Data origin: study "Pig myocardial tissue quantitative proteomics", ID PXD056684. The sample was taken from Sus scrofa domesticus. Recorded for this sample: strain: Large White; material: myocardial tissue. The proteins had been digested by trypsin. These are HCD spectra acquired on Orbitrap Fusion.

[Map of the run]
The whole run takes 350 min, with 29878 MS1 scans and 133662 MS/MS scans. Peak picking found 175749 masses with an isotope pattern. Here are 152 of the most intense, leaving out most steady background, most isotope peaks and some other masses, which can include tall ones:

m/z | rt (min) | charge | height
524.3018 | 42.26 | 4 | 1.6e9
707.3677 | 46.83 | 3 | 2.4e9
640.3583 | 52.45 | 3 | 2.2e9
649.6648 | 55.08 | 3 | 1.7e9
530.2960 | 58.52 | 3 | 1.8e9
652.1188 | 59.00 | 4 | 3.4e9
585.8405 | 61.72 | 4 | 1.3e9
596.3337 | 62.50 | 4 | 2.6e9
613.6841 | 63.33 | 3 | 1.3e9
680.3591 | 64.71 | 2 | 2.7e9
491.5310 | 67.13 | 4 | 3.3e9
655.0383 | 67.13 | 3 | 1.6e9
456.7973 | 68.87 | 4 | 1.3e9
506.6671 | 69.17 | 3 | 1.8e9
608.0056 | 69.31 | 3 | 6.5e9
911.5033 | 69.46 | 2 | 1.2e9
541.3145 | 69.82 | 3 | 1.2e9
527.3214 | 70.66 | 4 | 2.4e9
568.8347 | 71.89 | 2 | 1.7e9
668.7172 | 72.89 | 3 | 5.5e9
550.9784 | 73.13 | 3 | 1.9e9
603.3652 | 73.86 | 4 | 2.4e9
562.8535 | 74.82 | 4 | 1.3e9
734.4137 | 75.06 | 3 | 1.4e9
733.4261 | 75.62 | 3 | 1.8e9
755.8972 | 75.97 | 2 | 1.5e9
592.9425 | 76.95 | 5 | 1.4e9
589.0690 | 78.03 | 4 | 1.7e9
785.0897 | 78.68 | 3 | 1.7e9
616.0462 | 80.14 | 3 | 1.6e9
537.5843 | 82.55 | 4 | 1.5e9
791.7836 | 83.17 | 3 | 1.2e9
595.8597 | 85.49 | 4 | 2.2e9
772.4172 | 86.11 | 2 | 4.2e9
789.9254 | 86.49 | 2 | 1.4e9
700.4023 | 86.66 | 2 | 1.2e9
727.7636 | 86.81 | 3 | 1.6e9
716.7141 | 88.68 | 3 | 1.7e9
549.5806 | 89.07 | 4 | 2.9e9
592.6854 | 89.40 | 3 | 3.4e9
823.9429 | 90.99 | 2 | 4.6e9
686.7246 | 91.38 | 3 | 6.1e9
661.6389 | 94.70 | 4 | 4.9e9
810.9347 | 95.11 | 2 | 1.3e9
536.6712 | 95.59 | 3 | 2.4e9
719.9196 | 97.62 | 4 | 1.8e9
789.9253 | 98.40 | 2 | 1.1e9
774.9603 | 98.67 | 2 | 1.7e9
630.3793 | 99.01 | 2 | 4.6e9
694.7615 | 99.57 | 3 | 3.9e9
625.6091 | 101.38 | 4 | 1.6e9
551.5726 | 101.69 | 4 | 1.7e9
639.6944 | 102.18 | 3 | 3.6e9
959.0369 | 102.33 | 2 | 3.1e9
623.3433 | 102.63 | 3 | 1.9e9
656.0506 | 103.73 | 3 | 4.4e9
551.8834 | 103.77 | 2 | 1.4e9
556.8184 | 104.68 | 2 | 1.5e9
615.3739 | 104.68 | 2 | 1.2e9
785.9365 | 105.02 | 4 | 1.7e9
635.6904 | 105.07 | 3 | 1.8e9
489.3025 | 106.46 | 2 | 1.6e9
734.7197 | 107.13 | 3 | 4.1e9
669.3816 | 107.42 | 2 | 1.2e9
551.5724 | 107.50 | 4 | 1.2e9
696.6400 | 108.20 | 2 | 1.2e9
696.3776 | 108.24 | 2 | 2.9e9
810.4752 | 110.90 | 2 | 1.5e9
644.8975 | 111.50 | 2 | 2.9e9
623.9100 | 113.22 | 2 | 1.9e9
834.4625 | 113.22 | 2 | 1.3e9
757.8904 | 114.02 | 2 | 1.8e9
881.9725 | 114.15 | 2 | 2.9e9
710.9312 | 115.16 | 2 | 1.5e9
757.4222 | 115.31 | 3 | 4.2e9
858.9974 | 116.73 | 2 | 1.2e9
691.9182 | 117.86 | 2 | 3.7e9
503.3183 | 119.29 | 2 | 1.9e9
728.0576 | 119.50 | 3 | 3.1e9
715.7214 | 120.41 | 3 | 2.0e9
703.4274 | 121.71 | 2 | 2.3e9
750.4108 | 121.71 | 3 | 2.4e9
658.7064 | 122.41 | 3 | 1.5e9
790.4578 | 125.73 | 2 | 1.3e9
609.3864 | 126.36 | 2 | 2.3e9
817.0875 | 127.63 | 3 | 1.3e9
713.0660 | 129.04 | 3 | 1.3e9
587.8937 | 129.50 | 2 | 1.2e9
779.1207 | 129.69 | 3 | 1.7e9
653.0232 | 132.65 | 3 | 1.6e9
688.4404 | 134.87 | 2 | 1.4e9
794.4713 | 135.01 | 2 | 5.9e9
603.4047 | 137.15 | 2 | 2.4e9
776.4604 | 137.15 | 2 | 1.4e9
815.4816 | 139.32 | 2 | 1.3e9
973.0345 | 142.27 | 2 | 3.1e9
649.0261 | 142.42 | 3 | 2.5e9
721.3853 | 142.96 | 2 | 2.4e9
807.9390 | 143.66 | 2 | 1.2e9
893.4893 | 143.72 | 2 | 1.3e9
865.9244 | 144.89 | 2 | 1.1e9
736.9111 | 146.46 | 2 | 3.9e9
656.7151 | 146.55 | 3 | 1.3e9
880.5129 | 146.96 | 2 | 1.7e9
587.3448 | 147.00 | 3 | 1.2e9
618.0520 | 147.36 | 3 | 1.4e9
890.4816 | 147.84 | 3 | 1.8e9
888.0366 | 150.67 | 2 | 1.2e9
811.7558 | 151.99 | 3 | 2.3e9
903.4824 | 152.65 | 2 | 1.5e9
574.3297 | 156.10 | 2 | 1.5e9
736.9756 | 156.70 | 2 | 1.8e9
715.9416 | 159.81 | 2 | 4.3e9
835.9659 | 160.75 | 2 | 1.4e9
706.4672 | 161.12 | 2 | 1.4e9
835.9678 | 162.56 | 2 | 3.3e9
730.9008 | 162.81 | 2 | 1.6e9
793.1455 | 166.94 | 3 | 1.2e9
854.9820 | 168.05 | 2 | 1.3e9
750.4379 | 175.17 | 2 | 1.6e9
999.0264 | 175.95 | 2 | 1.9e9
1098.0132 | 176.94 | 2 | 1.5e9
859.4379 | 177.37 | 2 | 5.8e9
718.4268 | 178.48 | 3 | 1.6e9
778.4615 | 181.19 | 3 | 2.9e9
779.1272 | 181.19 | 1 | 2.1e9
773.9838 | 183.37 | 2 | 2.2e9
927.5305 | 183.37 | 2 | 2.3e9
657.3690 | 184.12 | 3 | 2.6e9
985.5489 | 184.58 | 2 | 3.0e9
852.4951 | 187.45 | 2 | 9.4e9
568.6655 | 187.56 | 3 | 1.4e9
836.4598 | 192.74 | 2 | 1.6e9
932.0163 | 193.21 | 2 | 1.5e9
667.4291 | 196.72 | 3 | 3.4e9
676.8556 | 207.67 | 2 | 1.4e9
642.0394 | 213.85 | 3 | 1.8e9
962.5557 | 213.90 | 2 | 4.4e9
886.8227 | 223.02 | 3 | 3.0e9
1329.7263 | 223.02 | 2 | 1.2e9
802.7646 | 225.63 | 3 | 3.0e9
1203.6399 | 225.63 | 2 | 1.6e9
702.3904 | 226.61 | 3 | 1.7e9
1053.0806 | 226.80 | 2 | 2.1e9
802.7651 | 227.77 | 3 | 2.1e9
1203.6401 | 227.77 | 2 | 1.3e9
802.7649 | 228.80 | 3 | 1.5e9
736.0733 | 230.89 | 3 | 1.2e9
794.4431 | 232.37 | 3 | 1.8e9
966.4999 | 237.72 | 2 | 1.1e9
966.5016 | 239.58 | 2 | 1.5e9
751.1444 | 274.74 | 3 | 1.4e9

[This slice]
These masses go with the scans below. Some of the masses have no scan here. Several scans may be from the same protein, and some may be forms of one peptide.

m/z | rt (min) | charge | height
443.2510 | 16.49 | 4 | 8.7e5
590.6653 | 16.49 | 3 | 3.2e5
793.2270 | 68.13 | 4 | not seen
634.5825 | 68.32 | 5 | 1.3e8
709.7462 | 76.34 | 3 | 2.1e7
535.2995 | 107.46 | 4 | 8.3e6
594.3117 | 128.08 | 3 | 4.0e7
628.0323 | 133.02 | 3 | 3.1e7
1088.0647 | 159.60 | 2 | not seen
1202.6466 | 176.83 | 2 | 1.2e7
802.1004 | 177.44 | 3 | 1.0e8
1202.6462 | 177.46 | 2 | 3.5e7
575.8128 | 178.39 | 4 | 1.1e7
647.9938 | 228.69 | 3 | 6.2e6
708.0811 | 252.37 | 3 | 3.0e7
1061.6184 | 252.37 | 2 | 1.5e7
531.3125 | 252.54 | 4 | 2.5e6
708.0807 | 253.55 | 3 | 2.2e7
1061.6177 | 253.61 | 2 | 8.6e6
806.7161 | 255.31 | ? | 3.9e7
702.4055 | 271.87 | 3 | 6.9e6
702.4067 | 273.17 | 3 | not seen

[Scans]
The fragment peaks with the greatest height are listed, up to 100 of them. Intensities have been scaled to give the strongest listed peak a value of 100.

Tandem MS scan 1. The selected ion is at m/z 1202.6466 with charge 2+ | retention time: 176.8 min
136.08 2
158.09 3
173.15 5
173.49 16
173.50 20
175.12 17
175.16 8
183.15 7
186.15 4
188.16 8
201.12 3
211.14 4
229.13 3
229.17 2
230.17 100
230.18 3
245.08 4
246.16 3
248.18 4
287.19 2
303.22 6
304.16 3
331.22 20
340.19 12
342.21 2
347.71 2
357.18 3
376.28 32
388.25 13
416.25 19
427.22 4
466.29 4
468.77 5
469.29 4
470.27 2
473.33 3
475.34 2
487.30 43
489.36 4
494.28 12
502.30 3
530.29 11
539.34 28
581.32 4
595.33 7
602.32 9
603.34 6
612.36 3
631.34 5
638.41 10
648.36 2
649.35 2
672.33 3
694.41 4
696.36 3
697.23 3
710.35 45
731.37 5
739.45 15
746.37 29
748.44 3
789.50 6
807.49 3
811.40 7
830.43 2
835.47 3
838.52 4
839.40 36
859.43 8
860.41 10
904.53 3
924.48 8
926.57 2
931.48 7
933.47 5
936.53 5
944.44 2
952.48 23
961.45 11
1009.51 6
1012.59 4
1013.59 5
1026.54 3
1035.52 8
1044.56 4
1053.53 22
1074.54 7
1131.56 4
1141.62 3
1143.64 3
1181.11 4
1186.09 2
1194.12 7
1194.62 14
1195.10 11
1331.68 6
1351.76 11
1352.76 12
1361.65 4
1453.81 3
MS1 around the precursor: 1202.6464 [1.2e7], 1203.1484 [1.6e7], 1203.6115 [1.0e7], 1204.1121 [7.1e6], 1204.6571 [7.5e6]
Fragment annotation: 376.28 y1, 539.34 y2, 638.41 y3, 739.45 y4, 838.52 y5, 1012.59 y7, 1141.62 y8, 1351.76 y10, 331.22 b1, 494.28 b2, 595.33 b3, 710.35 b4, 839.40 b5, 952.48 b6, 1053.53 b7, 1035.52 b7-18, 303.22 a1, 466.29 a2, 811.40 a5, 924.48 a6, 340.19 internal PIE, 427.22 internal PIES, 136.08 immonium Y, 230.17 intact tag, 1013.59 y7 isotope, 1352.76 y10 isotope
Sequences that fit: {"[TMT6plex]-TYTDELTPIESSVTVYK[TMT6plex]": "almost certain"}
From: NADH dehydrogenase [ubiquinone] iron-sulfur protein 3, mitochondrial (A0A8D0PQH6)
Apparently also in the isolation window: [TMT6plex]-WNTDNTLGTEITVEDQLAR [z=2] - 175.12 y1, 246.16 y2, 487.30 y4, 530.29 b2, 602.32 y5, 631.34 b3, 731.37 y6, 746.37 b4, 830.43 y7, 860.41 b5, 931.48 y8, 961.45 b6, 1044.56 y9, 1074.54 b7, 1131.56 b8, 1331.68 y12, 1361.65 b10

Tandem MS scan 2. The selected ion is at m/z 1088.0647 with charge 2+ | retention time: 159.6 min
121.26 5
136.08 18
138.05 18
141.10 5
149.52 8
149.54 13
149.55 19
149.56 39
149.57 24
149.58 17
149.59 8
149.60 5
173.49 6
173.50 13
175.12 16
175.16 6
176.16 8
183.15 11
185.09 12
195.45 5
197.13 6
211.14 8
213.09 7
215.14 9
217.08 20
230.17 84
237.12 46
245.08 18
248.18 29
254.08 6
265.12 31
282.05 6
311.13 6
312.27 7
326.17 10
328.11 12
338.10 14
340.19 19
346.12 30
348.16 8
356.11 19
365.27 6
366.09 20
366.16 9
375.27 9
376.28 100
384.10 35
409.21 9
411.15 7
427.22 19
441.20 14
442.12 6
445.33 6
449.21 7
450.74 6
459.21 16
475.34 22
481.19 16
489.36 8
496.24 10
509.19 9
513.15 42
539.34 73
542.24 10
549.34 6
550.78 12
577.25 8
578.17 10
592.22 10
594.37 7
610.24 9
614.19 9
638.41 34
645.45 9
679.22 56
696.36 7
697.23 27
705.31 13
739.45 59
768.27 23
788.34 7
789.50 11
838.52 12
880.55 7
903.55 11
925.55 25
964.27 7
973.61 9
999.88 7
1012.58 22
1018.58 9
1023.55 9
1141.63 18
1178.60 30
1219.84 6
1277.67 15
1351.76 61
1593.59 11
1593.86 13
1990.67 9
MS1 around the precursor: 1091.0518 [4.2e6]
Against scan 1, this peptide measures about 229.16 Da lighter. Recurring here: that scan's y1, y2, y3, y4, y5, y7, y8 and y10. Shifted by that mass: scan 1's b2 to 265.12, b3 to 366.16, b4 to 481.19, b5 to 610.24.
Fragment annotation: 376.28 y1, 539.34 y2, 638.41 y3, 739.45 y4, 838.52 y5, 925.55 y6, 1012.58 y7, 1141.63 y8, 1351.76 y10, 265.12 b2, 366.16 b3, 481.19 b4, 610.24 b5, 348.16 b3-18, 592.22 b5-18, 705.31 b6-18, 237.12 a2, 328.11 internal TDE-18, 340.19 internal PIE, 346.12 internal TDE, 427.22 internal PIES, 459.21 internal TDEL, 509.19 internal YTDE, 136.08 immonium Y, 230.17 intact tag
Sequences that fit: {"TYTDELTPIESSVTVYK[TMT6plex]": "almost certain"}
From: NADH dehydrogenase [ubiquinone] iron-sulfur protein 3, mitochondrial (A0A8D0PQH6)

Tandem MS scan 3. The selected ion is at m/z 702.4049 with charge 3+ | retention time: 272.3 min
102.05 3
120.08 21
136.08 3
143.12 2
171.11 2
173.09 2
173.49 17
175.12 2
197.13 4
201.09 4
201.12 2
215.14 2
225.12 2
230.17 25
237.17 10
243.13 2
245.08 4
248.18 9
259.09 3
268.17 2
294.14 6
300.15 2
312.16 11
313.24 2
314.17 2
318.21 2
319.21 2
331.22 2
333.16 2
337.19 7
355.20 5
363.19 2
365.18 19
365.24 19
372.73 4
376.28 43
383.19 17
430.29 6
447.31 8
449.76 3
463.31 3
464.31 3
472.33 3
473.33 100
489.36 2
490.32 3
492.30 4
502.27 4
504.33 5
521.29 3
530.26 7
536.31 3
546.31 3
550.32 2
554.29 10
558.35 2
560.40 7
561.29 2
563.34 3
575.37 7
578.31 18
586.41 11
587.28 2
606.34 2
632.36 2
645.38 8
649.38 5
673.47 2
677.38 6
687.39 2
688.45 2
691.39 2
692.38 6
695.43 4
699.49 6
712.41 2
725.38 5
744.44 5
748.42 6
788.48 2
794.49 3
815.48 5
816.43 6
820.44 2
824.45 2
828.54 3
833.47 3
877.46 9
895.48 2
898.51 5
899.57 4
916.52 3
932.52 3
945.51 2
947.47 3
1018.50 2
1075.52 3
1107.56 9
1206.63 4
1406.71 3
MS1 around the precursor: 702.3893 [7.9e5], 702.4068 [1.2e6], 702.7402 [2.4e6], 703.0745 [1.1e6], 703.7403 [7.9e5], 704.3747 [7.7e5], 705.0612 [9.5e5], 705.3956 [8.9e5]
Fragment annotation: 376.28 y1, 473.33 y2, 237.17 y2^2+, 586.41 y3, 699.49 y4, 828.54 y5, 899.57 y6, 558.35 b3, 833.47 b6, 1107.56 b8, 1206.63 b9, 1406.71 b11, 300.15 internal VAE, 314.17 internal AEI, 102.05 immonium E, 120.08 immonium F, 136.08 immonium Y, 230.17 intact tag
Sequences that fit: {"[TMT6plex]-QLSAFGQ[Ammonia-loss]YVAEILPK[TMT6plex]": "more likely than not"}
From: NADH dehydrogenase [ubiquinone] iron-sulfur protein 3, mitochondrial (A0A8D0PQH6), if the peptide is right

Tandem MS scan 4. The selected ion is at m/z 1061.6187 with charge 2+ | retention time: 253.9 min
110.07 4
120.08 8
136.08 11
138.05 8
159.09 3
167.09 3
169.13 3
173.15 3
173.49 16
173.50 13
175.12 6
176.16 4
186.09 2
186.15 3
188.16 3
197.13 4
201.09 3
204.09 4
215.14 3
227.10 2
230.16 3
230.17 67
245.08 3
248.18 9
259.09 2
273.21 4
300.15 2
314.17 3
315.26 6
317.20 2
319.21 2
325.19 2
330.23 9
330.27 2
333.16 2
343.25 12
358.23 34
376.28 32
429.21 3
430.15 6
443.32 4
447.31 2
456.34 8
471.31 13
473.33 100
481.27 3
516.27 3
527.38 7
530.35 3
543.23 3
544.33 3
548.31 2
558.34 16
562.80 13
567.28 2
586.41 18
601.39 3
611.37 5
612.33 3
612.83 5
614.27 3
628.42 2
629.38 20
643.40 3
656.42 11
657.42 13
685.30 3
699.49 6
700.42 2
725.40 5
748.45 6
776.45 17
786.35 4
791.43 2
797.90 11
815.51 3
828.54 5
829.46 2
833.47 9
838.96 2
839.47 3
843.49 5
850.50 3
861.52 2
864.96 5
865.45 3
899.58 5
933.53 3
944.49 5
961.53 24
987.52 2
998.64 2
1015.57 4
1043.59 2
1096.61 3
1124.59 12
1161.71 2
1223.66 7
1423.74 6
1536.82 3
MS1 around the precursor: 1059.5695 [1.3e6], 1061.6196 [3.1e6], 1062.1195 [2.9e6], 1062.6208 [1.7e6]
Fragment annotation: 376.28 y1, 473.33 y2, 586.41 y3, 699.49 y4, 828.54 y5, 899.58 y6, 998.64 y7, 1161.71 y8, 358.23 b1, 471.31 b2, 558.34 b3, 629.38 b4, 776.45 b5, 833.47 b6, 961.53 b7, 1124.59 b8, 1223.66 b9, 1423.74 b11, 1536.82 b12, 611.37 b4-18, 944.49 b7-17, 330.23 a1, 443.32 a2, 530.35 a3, 601.39 a4, 748.45 a5, 933.53 a7, 186.09 internal GQ, 201.09 internal AE, 300.15 internal VAE, 314.17 internal AEI, 333.16 internal FGQ, 120.08 immonium F, 136.08 immonium Y, 230.17 intact tag
Sequences that fit: {"[TMT6plex]-QLSAFGQYVAEILPK[TMT6plex]": "almost certain"}
From: NADH dehydrogenase [ubiquinone] iron-sulfur protein 3, mitochondrial (A0A8D0PQH6)

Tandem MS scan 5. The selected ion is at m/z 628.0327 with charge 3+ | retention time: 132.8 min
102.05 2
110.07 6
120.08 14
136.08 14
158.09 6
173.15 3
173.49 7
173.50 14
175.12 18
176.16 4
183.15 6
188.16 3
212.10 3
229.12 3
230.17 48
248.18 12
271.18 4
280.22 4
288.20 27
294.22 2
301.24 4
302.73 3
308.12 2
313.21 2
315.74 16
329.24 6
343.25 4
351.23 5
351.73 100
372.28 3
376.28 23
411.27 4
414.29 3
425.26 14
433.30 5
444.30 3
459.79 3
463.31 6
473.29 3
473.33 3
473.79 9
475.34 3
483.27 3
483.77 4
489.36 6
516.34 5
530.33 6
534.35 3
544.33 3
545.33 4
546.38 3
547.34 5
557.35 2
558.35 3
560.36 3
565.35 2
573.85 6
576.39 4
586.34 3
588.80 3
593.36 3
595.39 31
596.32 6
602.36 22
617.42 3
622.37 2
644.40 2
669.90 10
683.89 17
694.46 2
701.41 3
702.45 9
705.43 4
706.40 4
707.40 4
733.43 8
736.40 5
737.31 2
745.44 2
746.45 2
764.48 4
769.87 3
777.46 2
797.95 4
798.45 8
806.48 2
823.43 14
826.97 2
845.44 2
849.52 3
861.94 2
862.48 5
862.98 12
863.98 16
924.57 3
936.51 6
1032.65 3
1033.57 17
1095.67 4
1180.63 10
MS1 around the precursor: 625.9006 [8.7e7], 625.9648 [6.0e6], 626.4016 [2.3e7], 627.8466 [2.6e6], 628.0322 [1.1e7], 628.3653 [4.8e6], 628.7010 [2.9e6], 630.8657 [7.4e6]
Fragment annotation: 175.12 y1, 288.20 y2, 736.40 y6, 823.43 y7, 936.51 y8, 1033.57 y9, 1180.63 y10, 294.22 b1^2+, 702.45 b2, 351.73 b2^2+, 849.52 b3, 425.26 b3^2+, 473.79 b4^2+, 530.33 b5^2+, 573.85 b6^2+, 602.36 b7^2+, 683.89 b8^2+, 733.43 b9^2+, 797.95 b10^2+, 158.09 y1-17, 271.18 y2-17, 593.36 b7-18^2+, 229.12 internal VE, 308.12 internal SGY, 102.05 immonium E, 120.08 immonium F, 136.08 immonium Y, 230.17 intact tag, 798.45 b10^2+ isotope
Sequences that fit: {"[TMT6plex]-K[TMT6plex]DFPLSGYVELR": "almost certain"}
From: NADH dehydrogenase [ubiquinone] iron-sulfur protein 3, mitochondrial (A0A8D0PQH6)

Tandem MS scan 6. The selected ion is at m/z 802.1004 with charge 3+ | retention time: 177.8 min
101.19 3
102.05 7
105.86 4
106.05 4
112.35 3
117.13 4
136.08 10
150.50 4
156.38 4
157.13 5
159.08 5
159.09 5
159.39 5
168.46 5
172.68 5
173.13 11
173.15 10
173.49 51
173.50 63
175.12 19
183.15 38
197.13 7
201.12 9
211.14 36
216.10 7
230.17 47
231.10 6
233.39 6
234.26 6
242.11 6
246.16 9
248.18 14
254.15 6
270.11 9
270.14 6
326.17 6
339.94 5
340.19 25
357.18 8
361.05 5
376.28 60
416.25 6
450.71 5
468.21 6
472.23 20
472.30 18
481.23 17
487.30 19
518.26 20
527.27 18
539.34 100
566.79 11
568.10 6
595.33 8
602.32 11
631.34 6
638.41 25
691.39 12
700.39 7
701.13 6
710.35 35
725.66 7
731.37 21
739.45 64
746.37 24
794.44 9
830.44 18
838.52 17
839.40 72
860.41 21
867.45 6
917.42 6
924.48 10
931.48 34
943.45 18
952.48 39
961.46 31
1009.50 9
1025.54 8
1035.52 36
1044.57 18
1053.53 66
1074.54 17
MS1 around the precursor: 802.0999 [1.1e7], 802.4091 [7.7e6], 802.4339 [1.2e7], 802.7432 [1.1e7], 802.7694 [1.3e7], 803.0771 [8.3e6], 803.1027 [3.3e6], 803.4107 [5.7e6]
Same neutral mass as scan 1, at another charge. Shared peaks include scan 1's b5, b6, b7, y1, y2, y3, y4 and y5.
Fragment annotation: 376.28 y1, 539.34 y2, 638.41 y3, 739.45 y4, 838.52 y5, 595.33 b3, 710.35 b4, 839.40 b5, 952.48 b6, 1053.53 b7, 1035.52 b7-18, 924.48 a6, 1025.54 a7, 340.19 internal PIE, 102.05 immonium E, 136.08 immonium Y, 230.17 intact tag
Sequences that fit: {"[TMT6plex]-TYTDELTPIESSVTVYK[TMT6plex]": "almost certain"}
From: NADH dehydrogenase [ubiquinone] iron-sulfur protein 3, mitochondrial (A0A8D0PQH6)
Apparently also in the isolation window: [TMT6plex]-WNTDNTLGTEITVEDQLAR [z=3] - 175.12 y1, 246.16 y2, 487.30 y4, 602.32 y5, 631.34 b3, 731.37 y6, 746.37 b4, 830.44 y7, 860.41 b5, 931.48 y8, 961.46 b6, 1044.57 y9, 1074.54 b7

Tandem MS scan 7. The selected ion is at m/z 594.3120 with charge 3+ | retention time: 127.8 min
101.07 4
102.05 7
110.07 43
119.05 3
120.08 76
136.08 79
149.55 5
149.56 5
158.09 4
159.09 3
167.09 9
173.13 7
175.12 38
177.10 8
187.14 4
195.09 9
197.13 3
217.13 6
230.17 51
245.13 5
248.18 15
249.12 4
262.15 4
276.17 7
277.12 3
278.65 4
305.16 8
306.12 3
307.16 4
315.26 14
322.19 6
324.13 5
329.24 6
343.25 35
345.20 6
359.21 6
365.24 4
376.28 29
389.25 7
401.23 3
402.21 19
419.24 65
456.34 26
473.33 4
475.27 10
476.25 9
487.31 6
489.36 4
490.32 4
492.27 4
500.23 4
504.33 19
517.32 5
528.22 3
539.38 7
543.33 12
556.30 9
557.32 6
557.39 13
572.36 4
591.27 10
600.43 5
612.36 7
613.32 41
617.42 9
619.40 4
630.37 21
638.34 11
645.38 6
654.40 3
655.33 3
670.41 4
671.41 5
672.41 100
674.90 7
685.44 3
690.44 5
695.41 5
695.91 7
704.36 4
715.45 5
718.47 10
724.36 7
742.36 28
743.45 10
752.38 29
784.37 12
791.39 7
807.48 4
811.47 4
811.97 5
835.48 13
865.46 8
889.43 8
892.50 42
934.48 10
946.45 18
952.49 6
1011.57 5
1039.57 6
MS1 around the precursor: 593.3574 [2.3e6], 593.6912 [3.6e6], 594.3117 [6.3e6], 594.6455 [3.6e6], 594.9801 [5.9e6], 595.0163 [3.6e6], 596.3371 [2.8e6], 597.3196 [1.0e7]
Fragment annotation: 175.12 y1, 322.19 y2, 419.24 y3, 556.30 y4, 278.65 y4^2+, 613.32 y5, 307.16 y5^2+, 742.36 y6, 889.43 y7, 946.45 y8, 343.25 b1, 456.34 b2, 557.39 b3, 672.41 b4, 835.48 b5, 892.50 b6, 1039.57 b7, 158.09 y1-17, 305.16 y2-17, 401.23 y3-18, 402.21 y3-17, 724.36 y6-18, 539.38 b3-18, 654.40 b4-18, 315.26 a1, 807.48 a5, 1011.57 a7, 167.09 internal GH-28, 195.09 internal GH, 217.13 internal PF-28, 245.13 internal PF, 249.12 internal FE-28, 277.12 internal FE, 306.12 internal EGH-18, 324.13 internal EGH, 102.05 immonium E, 110.07 immonium H, 120.08 immonium F, 136.08 immonium Y, 230.17 intact tag
Sequences that fit: {"[TMT6plex]-ILTDYGFEGHPFR": "almost certain"}
From: NADH dehydrogenase [ubiquinone] iron-sulfur protein 3, mitochondrial (A0A8D0PQH6)

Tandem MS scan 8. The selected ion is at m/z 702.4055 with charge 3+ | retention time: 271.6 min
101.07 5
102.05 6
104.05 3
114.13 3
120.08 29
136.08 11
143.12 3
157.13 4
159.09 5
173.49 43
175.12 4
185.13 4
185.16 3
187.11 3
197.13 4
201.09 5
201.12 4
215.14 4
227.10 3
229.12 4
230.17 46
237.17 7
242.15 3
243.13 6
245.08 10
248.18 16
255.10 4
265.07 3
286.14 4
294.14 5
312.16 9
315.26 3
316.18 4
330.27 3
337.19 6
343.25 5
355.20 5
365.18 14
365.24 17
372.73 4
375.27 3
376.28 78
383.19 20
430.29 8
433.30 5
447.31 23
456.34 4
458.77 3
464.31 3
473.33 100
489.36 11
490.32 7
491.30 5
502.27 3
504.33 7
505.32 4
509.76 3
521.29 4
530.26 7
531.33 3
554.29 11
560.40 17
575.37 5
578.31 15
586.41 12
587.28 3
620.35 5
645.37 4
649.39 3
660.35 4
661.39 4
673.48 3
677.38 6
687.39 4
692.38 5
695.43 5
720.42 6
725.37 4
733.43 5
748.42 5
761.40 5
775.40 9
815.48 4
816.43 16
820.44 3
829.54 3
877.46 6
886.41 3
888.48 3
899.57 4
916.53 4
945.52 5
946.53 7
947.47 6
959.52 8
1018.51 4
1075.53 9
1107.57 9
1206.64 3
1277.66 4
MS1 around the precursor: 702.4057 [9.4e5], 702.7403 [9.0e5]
Fragment annotation: nothing assigned
Sequences that fit: none found

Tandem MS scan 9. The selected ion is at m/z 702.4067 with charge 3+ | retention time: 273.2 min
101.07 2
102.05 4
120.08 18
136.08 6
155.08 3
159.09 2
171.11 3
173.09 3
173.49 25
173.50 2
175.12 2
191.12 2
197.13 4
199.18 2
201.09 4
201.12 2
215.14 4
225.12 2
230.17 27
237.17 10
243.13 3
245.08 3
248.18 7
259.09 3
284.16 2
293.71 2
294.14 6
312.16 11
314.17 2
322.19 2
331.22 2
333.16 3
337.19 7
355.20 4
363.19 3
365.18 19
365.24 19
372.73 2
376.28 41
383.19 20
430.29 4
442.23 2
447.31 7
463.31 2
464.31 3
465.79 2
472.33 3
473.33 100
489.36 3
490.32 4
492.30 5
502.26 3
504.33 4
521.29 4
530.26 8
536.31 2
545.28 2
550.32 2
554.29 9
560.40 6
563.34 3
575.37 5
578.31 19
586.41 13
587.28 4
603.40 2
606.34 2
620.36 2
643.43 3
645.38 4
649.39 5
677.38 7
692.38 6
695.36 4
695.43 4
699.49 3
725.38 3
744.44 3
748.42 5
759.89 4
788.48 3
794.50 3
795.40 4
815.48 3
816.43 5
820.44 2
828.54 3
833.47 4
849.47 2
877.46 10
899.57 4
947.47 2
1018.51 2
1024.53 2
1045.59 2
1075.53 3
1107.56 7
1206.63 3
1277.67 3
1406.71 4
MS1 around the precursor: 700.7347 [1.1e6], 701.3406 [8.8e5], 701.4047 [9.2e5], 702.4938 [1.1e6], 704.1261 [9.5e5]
Compared with scan 4, this peptide measures about 17.02 Da lighter. Recurring here: scan 4's b6, y1, y2, y3, y4, y5 and y6. Shifted by that mass: scan 4's b8 to 1107.56, b9 to 1206.63, b11 to 1406.71.
Fragment annotation: 376.28 y1, 473.33 y2, 237.17 y2^2+, 586.41 y3, 293.71 y3^2+, 699.49 y4, 828.54 y5, 899.57 y6, 833.47 b6, 1107.56 b8, 1206.63 b9, 1277.67 b10, 1406.71 b11, 314.17 internal AEI, 101.07 immonium Q, 102.05 immonium E, 120.08 immonium F, 136.08 immonium Y, 230.17 intact tag
Sequences that fit: {"[TMT6plex]-QLSAFGQ[Ammonia-loss]YVAEILPK[TMT6plex]": "about even", "[TMT6plex]-Q[Ammonia-loss]LSAFGQYVAEILPK[TMT6plex]": "less likely"}
From: NADH dehydrogenase [ubiquinone] iron-sulfur protein 3, mitochondrial (A0A8D0PQH6), if the peptide is right

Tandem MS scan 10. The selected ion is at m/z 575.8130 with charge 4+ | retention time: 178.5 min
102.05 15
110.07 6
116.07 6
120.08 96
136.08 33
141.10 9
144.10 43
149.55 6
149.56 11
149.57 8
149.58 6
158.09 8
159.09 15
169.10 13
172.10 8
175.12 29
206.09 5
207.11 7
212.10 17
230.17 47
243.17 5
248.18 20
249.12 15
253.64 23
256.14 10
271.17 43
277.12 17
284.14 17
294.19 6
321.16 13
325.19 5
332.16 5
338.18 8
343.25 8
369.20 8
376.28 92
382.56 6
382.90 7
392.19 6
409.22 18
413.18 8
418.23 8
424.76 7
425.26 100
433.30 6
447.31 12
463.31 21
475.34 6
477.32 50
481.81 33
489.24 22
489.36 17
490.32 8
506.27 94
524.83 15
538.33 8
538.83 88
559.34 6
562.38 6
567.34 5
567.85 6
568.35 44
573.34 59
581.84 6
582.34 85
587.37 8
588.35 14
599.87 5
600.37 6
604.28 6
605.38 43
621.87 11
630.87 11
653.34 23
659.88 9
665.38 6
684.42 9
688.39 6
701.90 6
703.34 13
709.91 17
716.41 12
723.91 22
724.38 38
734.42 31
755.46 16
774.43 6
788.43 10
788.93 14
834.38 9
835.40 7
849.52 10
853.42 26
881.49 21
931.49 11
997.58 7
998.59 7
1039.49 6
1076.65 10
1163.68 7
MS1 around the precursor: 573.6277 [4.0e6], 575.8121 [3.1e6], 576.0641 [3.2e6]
Fragment annotation: 175.12 y1, 338.18 y2, 409.22 y3, 506.27 y4, 253.64 y4^2+, 653.34 y5, 724.38 y6, 853.42 y7, 1039.49 y8, 849.52 b3, 425.26 b3^2+, 481.81 b4^2+, 1076.65 b5, 538.83 b5^2+, 1163.68 b6, 582.34 b6^2+, 630.87 b7^2+, 723.91 b8^2+, 788.43 b9^2+, 158.09 y1-17, 321.16 y2-17, 392.19 y3-17, 489.24 y4-17, 835.40 y7-18, 573.34 b6-18^2+, 621.87 b7-18^2+, 141.10 internal PA-28, 169.10 internal PA, 256.14 internal PW-28, 284.14 internal PW, 332.16 internal PAY, 413.18 internal PWE, 102.05 immonium E, 120.08 immonium F, 136.08 immonium Y, 159.09 immonium W, 230.17 intact tag, 788.93 b9^2+ isotope
Sequences that fit: {"[TMT6plex]-K[TMT6plex]FDLNSPWEAFPAYR isolated at M+1": "almost certain"}
From: NADH dehydrogenase [ubiquinone] iron-sulfur protein 3, mitochondrial (A0A8D0PQH6)

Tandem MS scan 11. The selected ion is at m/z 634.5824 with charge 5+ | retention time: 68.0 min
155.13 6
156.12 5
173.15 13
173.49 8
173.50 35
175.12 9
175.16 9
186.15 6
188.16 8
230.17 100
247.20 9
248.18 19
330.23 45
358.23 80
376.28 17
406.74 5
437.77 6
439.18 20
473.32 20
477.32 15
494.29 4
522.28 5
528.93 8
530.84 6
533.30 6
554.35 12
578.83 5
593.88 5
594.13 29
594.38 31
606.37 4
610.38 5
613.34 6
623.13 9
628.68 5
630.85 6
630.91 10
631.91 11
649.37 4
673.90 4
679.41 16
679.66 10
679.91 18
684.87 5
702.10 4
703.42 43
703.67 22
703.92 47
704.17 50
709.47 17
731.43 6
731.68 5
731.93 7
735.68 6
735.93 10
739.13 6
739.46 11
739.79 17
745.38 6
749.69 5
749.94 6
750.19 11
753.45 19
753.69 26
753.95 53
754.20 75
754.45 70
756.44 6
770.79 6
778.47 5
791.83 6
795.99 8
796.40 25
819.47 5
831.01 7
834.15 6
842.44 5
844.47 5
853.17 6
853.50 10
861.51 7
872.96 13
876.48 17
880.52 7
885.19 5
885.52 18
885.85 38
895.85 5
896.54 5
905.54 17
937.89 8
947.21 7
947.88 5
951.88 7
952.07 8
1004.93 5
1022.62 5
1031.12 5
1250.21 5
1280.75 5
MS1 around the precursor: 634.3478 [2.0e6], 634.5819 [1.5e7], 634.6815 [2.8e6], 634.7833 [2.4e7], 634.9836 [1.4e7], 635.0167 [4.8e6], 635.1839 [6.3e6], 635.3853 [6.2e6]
Fragment annotation: 376.28 y1, 477.32 y2, 606.37 y3, 703.42 y4, 530.84 y5^2+, 709.47 y6^2+, 473.32 y6^3+, 831.01 y9^2+, 554.35 y9^3+, 952.07 y11^2+, 791.83 y13^3+, 905.54 y16^3+, 937.89 y17^3+, 358.23 b1, 796.40 b5, 876.48 b12^2+, 330.23 a1, 439.18 internal PPED, 230.17 intact tag
Sequences that fit: {"[TMT6plex]-QPPEDLK[TMT6plex]LEAGDK[TMT6plex]K[TMT6plex]PETK[TMT6plex]": "almost certain"}
From: NADH dehydrogenase [ubiquinone] iron-sulfur protein 3, mitochondrial (A0A8D0PQH6)

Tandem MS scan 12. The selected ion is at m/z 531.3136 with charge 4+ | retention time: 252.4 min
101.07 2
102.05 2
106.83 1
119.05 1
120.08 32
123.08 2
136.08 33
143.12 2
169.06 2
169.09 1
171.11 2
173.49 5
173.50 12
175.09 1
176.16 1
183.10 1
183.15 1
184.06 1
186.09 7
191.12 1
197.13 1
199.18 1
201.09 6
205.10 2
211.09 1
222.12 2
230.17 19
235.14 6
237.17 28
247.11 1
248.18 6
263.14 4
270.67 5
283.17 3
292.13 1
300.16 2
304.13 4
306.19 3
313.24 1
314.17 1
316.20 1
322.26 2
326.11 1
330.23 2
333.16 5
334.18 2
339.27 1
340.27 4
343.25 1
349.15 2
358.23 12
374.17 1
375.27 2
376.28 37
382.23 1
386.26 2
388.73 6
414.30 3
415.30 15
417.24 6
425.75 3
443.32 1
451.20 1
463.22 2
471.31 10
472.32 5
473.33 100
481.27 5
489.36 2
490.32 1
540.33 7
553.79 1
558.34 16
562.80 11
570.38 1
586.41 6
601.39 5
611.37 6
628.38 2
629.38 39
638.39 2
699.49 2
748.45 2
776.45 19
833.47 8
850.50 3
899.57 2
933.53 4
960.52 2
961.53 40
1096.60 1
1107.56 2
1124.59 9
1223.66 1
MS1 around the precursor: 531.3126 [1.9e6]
The same neutral mass as scan 4, at another charge. Shared peaks include scan 4's b7, b8, b9, y1, y2, y3, y4 and y6.
Fragment annotation: 376.28 y1, 473.33 y2, 237.17 y2^2+, 586.41 y3, 699.49 y4, 899.57 y6, 358.23 b1, 471.31 b2, 558.34 b3, 629.38 b4, 776.45 b5, 833.47 b6, 961.53 b7, 1124.59 b8, 1223.66 b9, 540.33 b3-18, 611.37 b4-18, 1107.56 b8-17, 330.23 a1, 443.32 a2, 601.39 a4, 748.45 a5, 933.53 a7, 1096.60 a8, 143.12 internal VA-28, 171.11 internal VA, 186.09 internal GQ, 201.09 internal AE, 205.10 internal FG, 235.14 internal YV-28, 263.14 internal YV, 292.13 internal QY, 300.16 internal VAE, 314.17 internal AEI, 333.16 internal FGQ, 334.18 internal YVA, 349.15 internal GQY, 463.22 internal YVAE, 101.07 immonium Q, 102.05 immonium E, 120.08 immonium F, 136.08 immonium Y, 230.17 intact tag
Sequences that fit: {"[TMT6plex]-QLSAFGQYVAEILPK[TMT6plex]": "almost certain"}
From: NADH dehydrogenase [ubiquinone] iron-sulfur protein 3, mitochondrial (A0A8D0PQH6)

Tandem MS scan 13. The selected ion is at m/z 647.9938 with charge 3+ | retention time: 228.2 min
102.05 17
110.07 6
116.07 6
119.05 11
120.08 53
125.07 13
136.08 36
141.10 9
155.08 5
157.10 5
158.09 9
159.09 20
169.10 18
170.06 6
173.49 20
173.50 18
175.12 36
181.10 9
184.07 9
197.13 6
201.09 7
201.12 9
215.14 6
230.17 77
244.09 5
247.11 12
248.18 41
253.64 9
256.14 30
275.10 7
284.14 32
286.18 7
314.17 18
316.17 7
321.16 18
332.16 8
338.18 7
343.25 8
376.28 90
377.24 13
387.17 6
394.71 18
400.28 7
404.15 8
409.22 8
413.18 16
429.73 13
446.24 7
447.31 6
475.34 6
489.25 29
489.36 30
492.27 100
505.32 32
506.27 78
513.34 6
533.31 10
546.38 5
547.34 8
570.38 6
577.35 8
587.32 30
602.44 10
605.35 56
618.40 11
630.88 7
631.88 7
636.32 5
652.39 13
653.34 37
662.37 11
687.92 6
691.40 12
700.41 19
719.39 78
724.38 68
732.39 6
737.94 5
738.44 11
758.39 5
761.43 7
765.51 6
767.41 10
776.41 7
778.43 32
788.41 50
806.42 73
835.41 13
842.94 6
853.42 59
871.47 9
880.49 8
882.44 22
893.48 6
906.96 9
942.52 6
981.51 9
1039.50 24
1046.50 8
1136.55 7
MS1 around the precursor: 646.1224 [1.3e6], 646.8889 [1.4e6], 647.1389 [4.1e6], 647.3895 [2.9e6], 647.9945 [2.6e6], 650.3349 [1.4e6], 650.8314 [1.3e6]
Fragment annotation: 175.12 y1, 338.18 y2, 409.22 y3, 506.27 y4, 253.64 y4^2+, 653.34 y5, 724.38 y6, 853.42 y7, 1039.50 y8, 1136.55 y9, 377.24 b1, 492.27 b2, 605.35 b3, 719.39 b4, 806.42 b5, 158.09 y1-17, 321.16 y2-17, 489.25 y4-17, 636.32 y5-17, 835.41 y7-18, 788.41 b5-18, 577.35 a3, 691.40 a4, 778.43 a5, 141.10 internal PA-28, 169.10 internal PA, 201.09 internal EA, 256.14 internal PW-28, 284.14 internal PW, 316.17 internal AFP, 332.16 internal PAY, 387.17 internal WEA, 413.18 internal PWE, 102.05 immonium E, 120.08 immonium F, 136.08 immonium Y, 159.09 immonium W, 230.17 intact tag
Sequences that fit: {"[TMT6plex]-FDLNSPWEAFPAYR": "almost certain"}
From: NADH dehydrogenase [ubiquinone] iron-sulfur protein 3, mitochondrial (A0A8D0PQH6)

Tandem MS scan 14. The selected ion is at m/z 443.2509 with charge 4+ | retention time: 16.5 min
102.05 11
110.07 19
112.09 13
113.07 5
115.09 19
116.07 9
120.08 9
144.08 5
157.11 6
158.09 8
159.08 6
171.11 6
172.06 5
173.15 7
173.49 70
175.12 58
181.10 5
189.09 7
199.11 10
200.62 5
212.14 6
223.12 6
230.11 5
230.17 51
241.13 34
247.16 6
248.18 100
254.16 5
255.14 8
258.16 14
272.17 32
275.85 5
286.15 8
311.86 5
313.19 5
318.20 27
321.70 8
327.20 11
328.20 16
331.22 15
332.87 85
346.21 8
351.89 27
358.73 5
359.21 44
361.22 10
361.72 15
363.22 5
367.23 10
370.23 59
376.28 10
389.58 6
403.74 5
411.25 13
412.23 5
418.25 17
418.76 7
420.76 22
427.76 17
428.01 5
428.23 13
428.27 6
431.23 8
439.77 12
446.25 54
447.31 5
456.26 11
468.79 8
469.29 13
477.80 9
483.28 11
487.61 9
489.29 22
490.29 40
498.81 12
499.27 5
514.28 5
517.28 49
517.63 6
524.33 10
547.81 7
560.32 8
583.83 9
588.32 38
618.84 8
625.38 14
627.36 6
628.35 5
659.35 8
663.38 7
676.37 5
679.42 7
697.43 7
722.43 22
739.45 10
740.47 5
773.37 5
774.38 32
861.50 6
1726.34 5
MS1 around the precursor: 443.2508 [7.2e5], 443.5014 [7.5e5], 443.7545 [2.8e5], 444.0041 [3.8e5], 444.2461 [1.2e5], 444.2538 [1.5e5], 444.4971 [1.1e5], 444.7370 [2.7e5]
Fragment annotation: 175.12 y1, 272.17 y2, 321.70 y5^2+, 739.45 y6, 370.23 y6^2+, 247.16 y6^3+, 498.81 y8^2+, 332.87 y8^3+, 627.36 y11^2+, 359.21 b1, 446.25 b2, 517.28 b3, 588.32 b4, 659.35 b5, 774.38 b6, 157.11 y1-18, 158.09 y1-17, 254.16 y2-18, 255.14 y2-17, 411.25 y3-17, 524.33 y4-17, 625.38 y5-17, 313.19 y5-17^2+, 722.43 y6-17, 361.22 y6-18^2+, 361.72 y6-17^2+, 439.77 y7-17^2+, 490.29 y8-17^2+, 547.81 y9-17^2+, 618.84 y11-17^2+, 428.23 b2-18, 499.27 b3-18, 331.22 a1, 418.25 a2, 489.29 a3, 560.32 a4, 159.08 internal SA, 171.11 internal PT-28, 181.10 internal PT-18, 199.11 internal PT, 230.11 internal SAA, 258.16 internal TR, 456.26 internal TRPT, 102.05 immonium E, 112.09 immonium R-17, 230.17 intact tag
Sequences that fit: {"[TMT6plex]-ESAAADTRPTIRPR": "almost certain"}
From: NADH dehydrogenase [ubiquinone] iron-sulfur protein 3, mitochondrial (A0A8D0PQH6)

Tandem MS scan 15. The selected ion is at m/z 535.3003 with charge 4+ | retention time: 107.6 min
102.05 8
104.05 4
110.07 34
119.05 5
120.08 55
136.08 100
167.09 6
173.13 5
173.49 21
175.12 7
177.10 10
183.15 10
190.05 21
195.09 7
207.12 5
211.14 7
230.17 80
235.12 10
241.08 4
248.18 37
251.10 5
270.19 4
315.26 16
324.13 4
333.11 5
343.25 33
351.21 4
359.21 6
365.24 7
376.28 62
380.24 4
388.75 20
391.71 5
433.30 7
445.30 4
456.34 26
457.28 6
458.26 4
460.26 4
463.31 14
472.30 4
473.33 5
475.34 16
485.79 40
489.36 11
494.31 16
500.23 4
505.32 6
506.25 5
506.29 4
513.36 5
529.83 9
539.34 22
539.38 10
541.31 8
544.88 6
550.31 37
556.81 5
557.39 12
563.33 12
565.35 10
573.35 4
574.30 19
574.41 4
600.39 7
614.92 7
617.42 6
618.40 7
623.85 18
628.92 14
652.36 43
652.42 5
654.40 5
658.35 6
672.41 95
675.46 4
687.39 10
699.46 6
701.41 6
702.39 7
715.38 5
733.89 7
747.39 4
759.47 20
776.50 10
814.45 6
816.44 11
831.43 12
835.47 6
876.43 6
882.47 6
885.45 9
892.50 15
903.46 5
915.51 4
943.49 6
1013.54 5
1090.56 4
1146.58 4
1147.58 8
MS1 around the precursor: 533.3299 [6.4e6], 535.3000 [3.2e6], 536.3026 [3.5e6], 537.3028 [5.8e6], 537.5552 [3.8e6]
Against scan 7, this peptide measures about 357.26 Da heavier. Recurring here: that scan's b1, b2, b3, b4, b5 and b6. Shifted by that mass, divided by the ion's charge: that scan's y3 to 776.50 (y4 here), y4^2+ to 457.28 (y5^2+ here), y5^2+ to 485.79 (y6^2+ here).
Fragment annotation: 376.28 y1, 776.50 y4, 388.75 y4^2+, 457.28 y5^2+, 485.79 y6^2+, 550.31 y7^2+, 623.85 y8^2+, 652.36 y9^2+, 733.89 y10^2+, 343.25 b1, 456.34 b2, 557.39 b3, 672.41 b4, 835.47 b5, 892.50 b6, 759.47 y4-17, 380.24 y4-17^2+, 541.31 y7-18^2+, 539.38 b3-18, 654.40 b4-18, 315.26 a1, 167.09 internal GH-28, 195.09 internal GH, 207.12 internal HP-28, 235.12 internal HP, 324.13 internal EGH, 102.05 immonium E, 110.07 immonium H, 120.08 immonium F, 136.08 immonium Y, 230.17 intact tag
Sequences that fit: {"[TMT6plex]-ILTDYGFEGHPFRK[TMT6plex]": "almost certain"}
From: NADH dehydrogenase [ubiquinone] iron-sulfur protein 3, mitochondrial (A0A8D0PQH6)

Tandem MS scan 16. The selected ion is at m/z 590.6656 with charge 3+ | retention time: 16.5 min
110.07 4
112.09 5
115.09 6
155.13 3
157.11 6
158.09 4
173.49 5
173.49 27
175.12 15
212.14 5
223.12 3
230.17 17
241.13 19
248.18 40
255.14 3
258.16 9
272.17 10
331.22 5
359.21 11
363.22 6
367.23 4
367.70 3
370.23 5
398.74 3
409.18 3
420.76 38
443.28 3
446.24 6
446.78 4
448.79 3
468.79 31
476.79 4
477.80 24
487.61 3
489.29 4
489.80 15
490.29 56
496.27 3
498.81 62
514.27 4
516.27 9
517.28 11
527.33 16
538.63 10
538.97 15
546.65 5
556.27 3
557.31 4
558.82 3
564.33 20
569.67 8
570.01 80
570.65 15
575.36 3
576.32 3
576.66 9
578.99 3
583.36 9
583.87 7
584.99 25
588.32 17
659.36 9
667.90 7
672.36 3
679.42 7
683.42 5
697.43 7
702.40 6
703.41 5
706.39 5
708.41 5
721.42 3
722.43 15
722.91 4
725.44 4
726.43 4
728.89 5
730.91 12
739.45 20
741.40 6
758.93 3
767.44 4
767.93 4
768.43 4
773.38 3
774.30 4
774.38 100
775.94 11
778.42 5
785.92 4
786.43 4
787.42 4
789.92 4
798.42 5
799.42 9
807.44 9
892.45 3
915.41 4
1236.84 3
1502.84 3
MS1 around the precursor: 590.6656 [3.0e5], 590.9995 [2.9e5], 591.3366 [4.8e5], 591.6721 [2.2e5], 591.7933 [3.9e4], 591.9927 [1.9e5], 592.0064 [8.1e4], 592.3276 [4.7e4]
The same neutral mass as scan 14, at another charge and at about the same time. Recurring here: that scan's b4, b5, b6, y1, y2, y6, y6^2+ and y8^2+.
Fragment annotation: 175.12 y1, 272.17 y2, 739.45 y6, 370.23 y6^2+, 498.81 y8^2+, 706.39 y13^2+, 359.21 b1, 446.24 b2, 517.28 b3, 588.32 b4, 659.36 b5, 774.38 b6, 516.27 b8^2+, 157.11 y1-18, 158.09 y1-17, 255.14 y2-17, 722.43 y6-17, 489.80 y8-18^2+, 490.29 y8-17^2+, 741.40 b12-17^2+, 789.92 b13-17^2+, 331.22 a1, 489.29 a3, 584.99 parent-17^3+, 112.09 immonium R-17, 230.17 intact tag
Sequences that fit: {"[TMT6plex]-ESAAADTRPTIRPR": "almost certain"}
From: NADH dehydrogenase [ubiquinone] iron-sulfur protein 3, mitochondrial (A0A8D0PQH6)

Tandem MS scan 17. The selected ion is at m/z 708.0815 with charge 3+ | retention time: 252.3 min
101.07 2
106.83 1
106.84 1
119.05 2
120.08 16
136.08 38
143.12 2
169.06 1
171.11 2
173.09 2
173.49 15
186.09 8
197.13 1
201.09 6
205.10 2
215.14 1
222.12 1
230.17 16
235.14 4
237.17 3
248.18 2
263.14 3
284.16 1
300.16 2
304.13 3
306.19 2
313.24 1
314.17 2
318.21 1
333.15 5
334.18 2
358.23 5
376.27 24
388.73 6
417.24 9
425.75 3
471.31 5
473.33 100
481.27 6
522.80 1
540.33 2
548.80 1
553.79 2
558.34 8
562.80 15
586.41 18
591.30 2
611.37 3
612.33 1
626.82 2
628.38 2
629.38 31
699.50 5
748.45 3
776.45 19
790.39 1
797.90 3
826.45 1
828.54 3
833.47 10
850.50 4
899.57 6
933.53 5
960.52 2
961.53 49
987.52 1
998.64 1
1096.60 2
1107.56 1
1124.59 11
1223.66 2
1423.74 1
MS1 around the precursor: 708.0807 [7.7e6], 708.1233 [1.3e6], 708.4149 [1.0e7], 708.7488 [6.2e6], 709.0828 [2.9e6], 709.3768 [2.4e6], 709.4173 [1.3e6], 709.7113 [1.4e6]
The same neutral mass as scan 4, at another charge, but 2 min earlier. The peaks in common include that scan's b11, y1, y2, y3, y4, y5, y6 and y7.
Fragment annotation: 376.27 y1, 473.33 y2, 237.17 y2^2+, 586.41 y3, 699.50 y4, 828.54 y5, 899.57 y6, 998.64 y7, 358.23 b1, 471.31 b2, 558.34 b3, 629.38 b4, 776.45 b5, 833.47 b6, 961.53 b7, 1124.59 b8, 1223.66 b9, 1423.74 b11, 540.33 b3-18, 611.37 b4-18, 1107.56 b8-17, 748.45 a5, 933.53 a7, 1096.60 a8, 143.12 internal VA-28, 171.11 internal VA, 173.09 internal AE-28, 186.09 internal GQ, 201.09 internal AE, 205.10 internal FG, 235.14 internal YV-28, 263.14 internal YV, 300.16 internal VAE, 314.17 internal AEI, 333.15 internal FGQ, 334.18 internal YVA, 101.07 immonium Q, 120.08 immonium F, 136.08 immonium Y, 230.17 intact tag
Sequences that fit: {"[TMT6plex]-QLSAFGQYVAEILPK[TMT6plex]": "almost certain"}
From: NADH dehydrogenase [ubiquinone] iron-sulfur protein 3, mitochondrial (A0A8D0PQH6)

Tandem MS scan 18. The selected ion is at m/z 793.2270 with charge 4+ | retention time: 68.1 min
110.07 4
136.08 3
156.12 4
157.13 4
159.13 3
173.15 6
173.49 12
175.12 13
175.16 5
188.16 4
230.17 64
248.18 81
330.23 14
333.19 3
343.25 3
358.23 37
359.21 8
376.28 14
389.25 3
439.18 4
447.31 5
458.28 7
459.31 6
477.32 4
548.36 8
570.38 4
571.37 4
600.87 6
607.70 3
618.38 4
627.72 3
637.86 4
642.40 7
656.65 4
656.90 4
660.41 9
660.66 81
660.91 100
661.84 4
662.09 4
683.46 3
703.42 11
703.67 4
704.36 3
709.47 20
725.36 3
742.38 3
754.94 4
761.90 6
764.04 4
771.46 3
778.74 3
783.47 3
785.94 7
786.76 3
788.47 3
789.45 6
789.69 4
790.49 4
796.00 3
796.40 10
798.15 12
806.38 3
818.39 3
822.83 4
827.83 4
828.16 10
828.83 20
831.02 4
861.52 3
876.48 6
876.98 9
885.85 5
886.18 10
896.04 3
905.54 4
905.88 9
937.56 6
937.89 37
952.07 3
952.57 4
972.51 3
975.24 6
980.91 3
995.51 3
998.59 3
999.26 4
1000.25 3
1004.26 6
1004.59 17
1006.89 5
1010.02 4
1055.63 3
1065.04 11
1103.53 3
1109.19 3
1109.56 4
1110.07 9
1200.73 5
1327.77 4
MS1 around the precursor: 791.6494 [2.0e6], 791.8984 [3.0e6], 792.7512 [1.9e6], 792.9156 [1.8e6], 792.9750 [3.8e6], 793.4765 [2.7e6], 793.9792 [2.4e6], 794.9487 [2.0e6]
Fragment annotation: 376.28 y1, 477.32 y2, 703.42 y4, 709.47 y6^2+, 831.02 y9^2+, 952.07 y11^2+, 905.54 y16^3+, 937.89 y17^3+, 703.67 y17^4+, 358.23 b1, 796.40 b5, 754.94 b9^2+, 876.48 b12^2+, 822.83 b14^3+, 459.31 y2-18, 330.23 a1, 788.47 parent-18^4+, 230.17 intact tag, 876.98 b12^2+ isotope, 905.88 y16^3+ isotope, 952.57 y11^2+ isotope
Sequences that fit: {"[TMT6plex]-QPPEDLK[TMT6plex]LEAGDK[TMT6plex]K[TMT6plex]PETK[TMT6plex] isolated at M+1": "almost certain"}
From: NADH dehydrogenase [ubiquinone] iron-sulfur protein 3, mitochondrial (A0A8D0PQH6)

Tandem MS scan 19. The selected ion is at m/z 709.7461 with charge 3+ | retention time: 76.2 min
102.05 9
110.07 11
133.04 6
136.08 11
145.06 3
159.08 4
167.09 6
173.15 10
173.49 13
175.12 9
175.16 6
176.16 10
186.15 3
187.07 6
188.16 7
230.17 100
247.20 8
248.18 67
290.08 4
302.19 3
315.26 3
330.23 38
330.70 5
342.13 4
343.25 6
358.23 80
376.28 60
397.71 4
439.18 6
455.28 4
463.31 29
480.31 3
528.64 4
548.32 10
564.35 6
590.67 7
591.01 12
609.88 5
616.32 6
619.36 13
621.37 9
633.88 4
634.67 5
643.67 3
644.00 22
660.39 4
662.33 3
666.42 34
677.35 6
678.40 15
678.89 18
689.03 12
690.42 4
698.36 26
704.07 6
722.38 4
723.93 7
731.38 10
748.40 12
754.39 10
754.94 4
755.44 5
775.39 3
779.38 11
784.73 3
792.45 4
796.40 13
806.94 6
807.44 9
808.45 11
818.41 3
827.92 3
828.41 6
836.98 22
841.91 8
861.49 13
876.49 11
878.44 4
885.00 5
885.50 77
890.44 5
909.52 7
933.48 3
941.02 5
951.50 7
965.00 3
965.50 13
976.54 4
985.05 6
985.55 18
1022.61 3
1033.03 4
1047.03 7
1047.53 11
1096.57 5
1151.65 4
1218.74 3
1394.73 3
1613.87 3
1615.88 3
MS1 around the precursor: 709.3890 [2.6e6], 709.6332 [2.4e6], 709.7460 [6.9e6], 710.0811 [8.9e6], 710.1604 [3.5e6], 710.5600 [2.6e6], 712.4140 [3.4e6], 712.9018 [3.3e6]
Against scan 11, this peptide measures about 1041.66 Da lighter. The peaks in common include scan 11's b1, b5, b12^2+ and y1. Shifted by that mass, divided by the ion's charge: that scan's y17^3+ to 590.67 (y12^3+ here).
Fragment annotation: 376.28 y1, 548.32 y3, 619.36 y4, 748.40 y5, 861.49 y6, 1218.74 y7, 609.88 y7^2+, 666.42 y8^2+, 723.93 y9^2+, 836.98 y11^2+, 885.50 y12^2+, 590.67 y12^3+, 358.23 b1, 455.28 b2, 796.40 b5, 633.88 b7^2+, 690.42 b8^2+, 754.94 b9^2+, 876.49 b12^2+, 731.38 y5-17, 779.38 b5-17, 330.23 a1, 704.07 parent-17^3+, 342.13 internal PED, 439.18 internal PPED, 102.05 immonium E, 230.17 intact tag, 591.01 y12^3+ isotope, 755.44 b9^2+ isotope
Sequences that fit: {"[TMT6plex]-QPPEDLK[TMT6plex]LEAGDK[TMT6plex]": "almost certain"}
From: NADH dehydrogenase [ubiquinone] iron-sulfur protein 3, mitochondrial (A0A8D0PQH6)

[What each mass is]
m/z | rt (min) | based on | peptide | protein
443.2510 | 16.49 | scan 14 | [TMT6plex]-ESAAADTRPTIRPR | NADH dehydrogenase [ubiquinone] iron-sulfur protein 3, mitochondrial (A0A8D0PQH6)
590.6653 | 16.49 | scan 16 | [TMT6plex]-ESAAADTRPTIRPR | NADH dehydrogenase [ubiquinone] iron-sulfur protein 3, mitochondrial (A0A8D0PQH6)
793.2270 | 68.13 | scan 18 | [TMT6plex]-QPPEDLK[TMT6plex]LEAGDK[TMT6plex]K[TMT6plex]PETK[TMT6plex] isolated at M+1 | NADH dehydrogenase [ubiquinone] iron-sulfur protein 3, mitochondrial (A0A8D0PQH6)
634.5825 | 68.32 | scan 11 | [TMT6plex]-QPPEDLK[TMT6plex]LEAGDK[TMT6plex]K[TMT6plex]PETK[TMT6plex] | NADH dehydrogenase [ubiquinone] iron-sulfur protein 3, mitochondrial (A0A8D0PQH6)
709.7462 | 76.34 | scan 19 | [TMT6plex]-QPPEDLK[TMT6plex]LEAGDK[TMT6plex] | NADH dehydrogenase [ubiquinone] iron-sulfur protein 3, mitochondrial (A0A8D0PQH6)
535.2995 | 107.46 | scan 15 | [TMT6plex]-ILTDYGFEGHPFRK[TMT6plex] | NADH dehydrogenase [ubiquinone] iron-sulfur protein 3, mitochondrial (A0A8D0PQH6)
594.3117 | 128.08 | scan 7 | [TMT6plex]-ILTDYGFEGHPFR | NADH dehydrogenase [ubiquinone] iron-sulfur protein 3, mitochondrial (A0A8D0PQH6)
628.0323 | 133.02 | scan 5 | [TMT6plex]-K[TMT6plex]DFPLSGYVELR | NADH dehydrogenase [ubiquinone] iron-sulfur protein 3, mitochondrial (A0A8D0PQH6)
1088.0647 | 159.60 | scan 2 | TYTDELTPIESSVTVYK[TMT6plex] | NADH dehydrogenase [ubiquinone] iron-sulfur protein 3, mitochondrial (A0A8D0PQH6)
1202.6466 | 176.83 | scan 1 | [TMT6plex]-TYTDELTPIESSVTVYK[TMT6plex] | NADH dehydrogenase [ubiquinone] iron-sulfur protein 3, mitochondrial (A0A8D0PQH6)
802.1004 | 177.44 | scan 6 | [TMT6plex]-TYTDELTPIESSVTVYK[TMT6plex] | NADH dehydrogenase [ubiquinone] iron-sulfur protein 3, mitochondrial (A0A8D0PQH6)
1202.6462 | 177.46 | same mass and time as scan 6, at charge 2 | [TMT6plex]-TYTDELTPIESSVTVYK[TMT6plex] | NADH dehydrogenase [ubiquinone] iron-sulfur protein 3, mitochondrial (A0A8D0PQH6)
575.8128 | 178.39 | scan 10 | [TMT6plex]-K[TMT6plex]FDLNSPWEAFPAYR isolated at M+1 | NADH dehydrogenase [ubiquinone] iron-sulfur protein 3, mitochondrial (A0A8D0PQH6)
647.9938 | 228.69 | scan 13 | [TMT6plex]-FDLNSPWEAFPAYR | NADH dehydrogenase [ubiquinone] iron-sulfur protein 3, mitochondrial (A0A8D0PQH6)
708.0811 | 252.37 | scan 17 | [TMT6plex]-QLSAFGQYVAEILPK[TMT6plex] | NADH dehydrogenase [ubiquinone] iron-sulfur protein 3, mitochondrial (A0A8D0PQH6)
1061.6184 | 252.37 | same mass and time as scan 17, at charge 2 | [TMT6plex]-QLSAFGQYVAEILPK[TMT6plex] | NADH dehydrogenase [ubiquinone] iron-sulfur protein 3, mitochondrial (A0A8D0PQH6)
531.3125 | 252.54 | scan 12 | [TMT6plex]-QLSAFGQYVAEILPK[TMT6plex] | NADH dehydrogenase [ubiquinone] iron-sulfur protein 3, mitochondrial (A0A8D0PQH6)
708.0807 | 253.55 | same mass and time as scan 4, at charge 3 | [TMT6plex]-QLSAFGQYVAEILPK[TMT6plex] | NADH dehydrogenase [ubiquinone] iron-sulfur protein 3, mitochondrial (A0A8D0PQH6)
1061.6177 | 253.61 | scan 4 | [TMT6plex]-QLSAFGQYVAEILPK[TMT6plex] | NADH dehydrogenase [ubiquinone] iron-sulfur protein 3, mitochondrial (A0A8D0PQH6)
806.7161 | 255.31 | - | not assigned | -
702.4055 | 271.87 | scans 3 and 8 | [TMT6plex]-QLSAFGQ[Ammonia-loss]YVAEILPK[TMT6plex] (uncertain) | NADH dehydrogenase [ubiquinone] iron-sulfur protein 3, mitochondrial (A0A8D0PQH6), if the peptide is right
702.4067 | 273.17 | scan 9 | [TMT6plex]-QLSAFGQ[Ammonia-loss]YVAEILPK[TMT6plex] (uncertain) | NADH dehydrogenase [ubiquinone] iron-sulfur protein 3, mitochondrial (A0A8D0PQH6), if the peptide is right

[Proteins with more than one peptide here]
- Scans 1, 2, 4, 5, 6, 7, 10, 11, 12, 13, 14, 15, 16, 17, 18 and 19: 10 peptides of NADH dehydrogenase [ubiquinone] iron-sulfur protein 3, mitochondrial (A0A8D0PQH6). These scans cover residues 44-57, 64-78, 152-168, 194-218 and 239-271 of its 271 residues. Scans 3 and 9 may belong here too.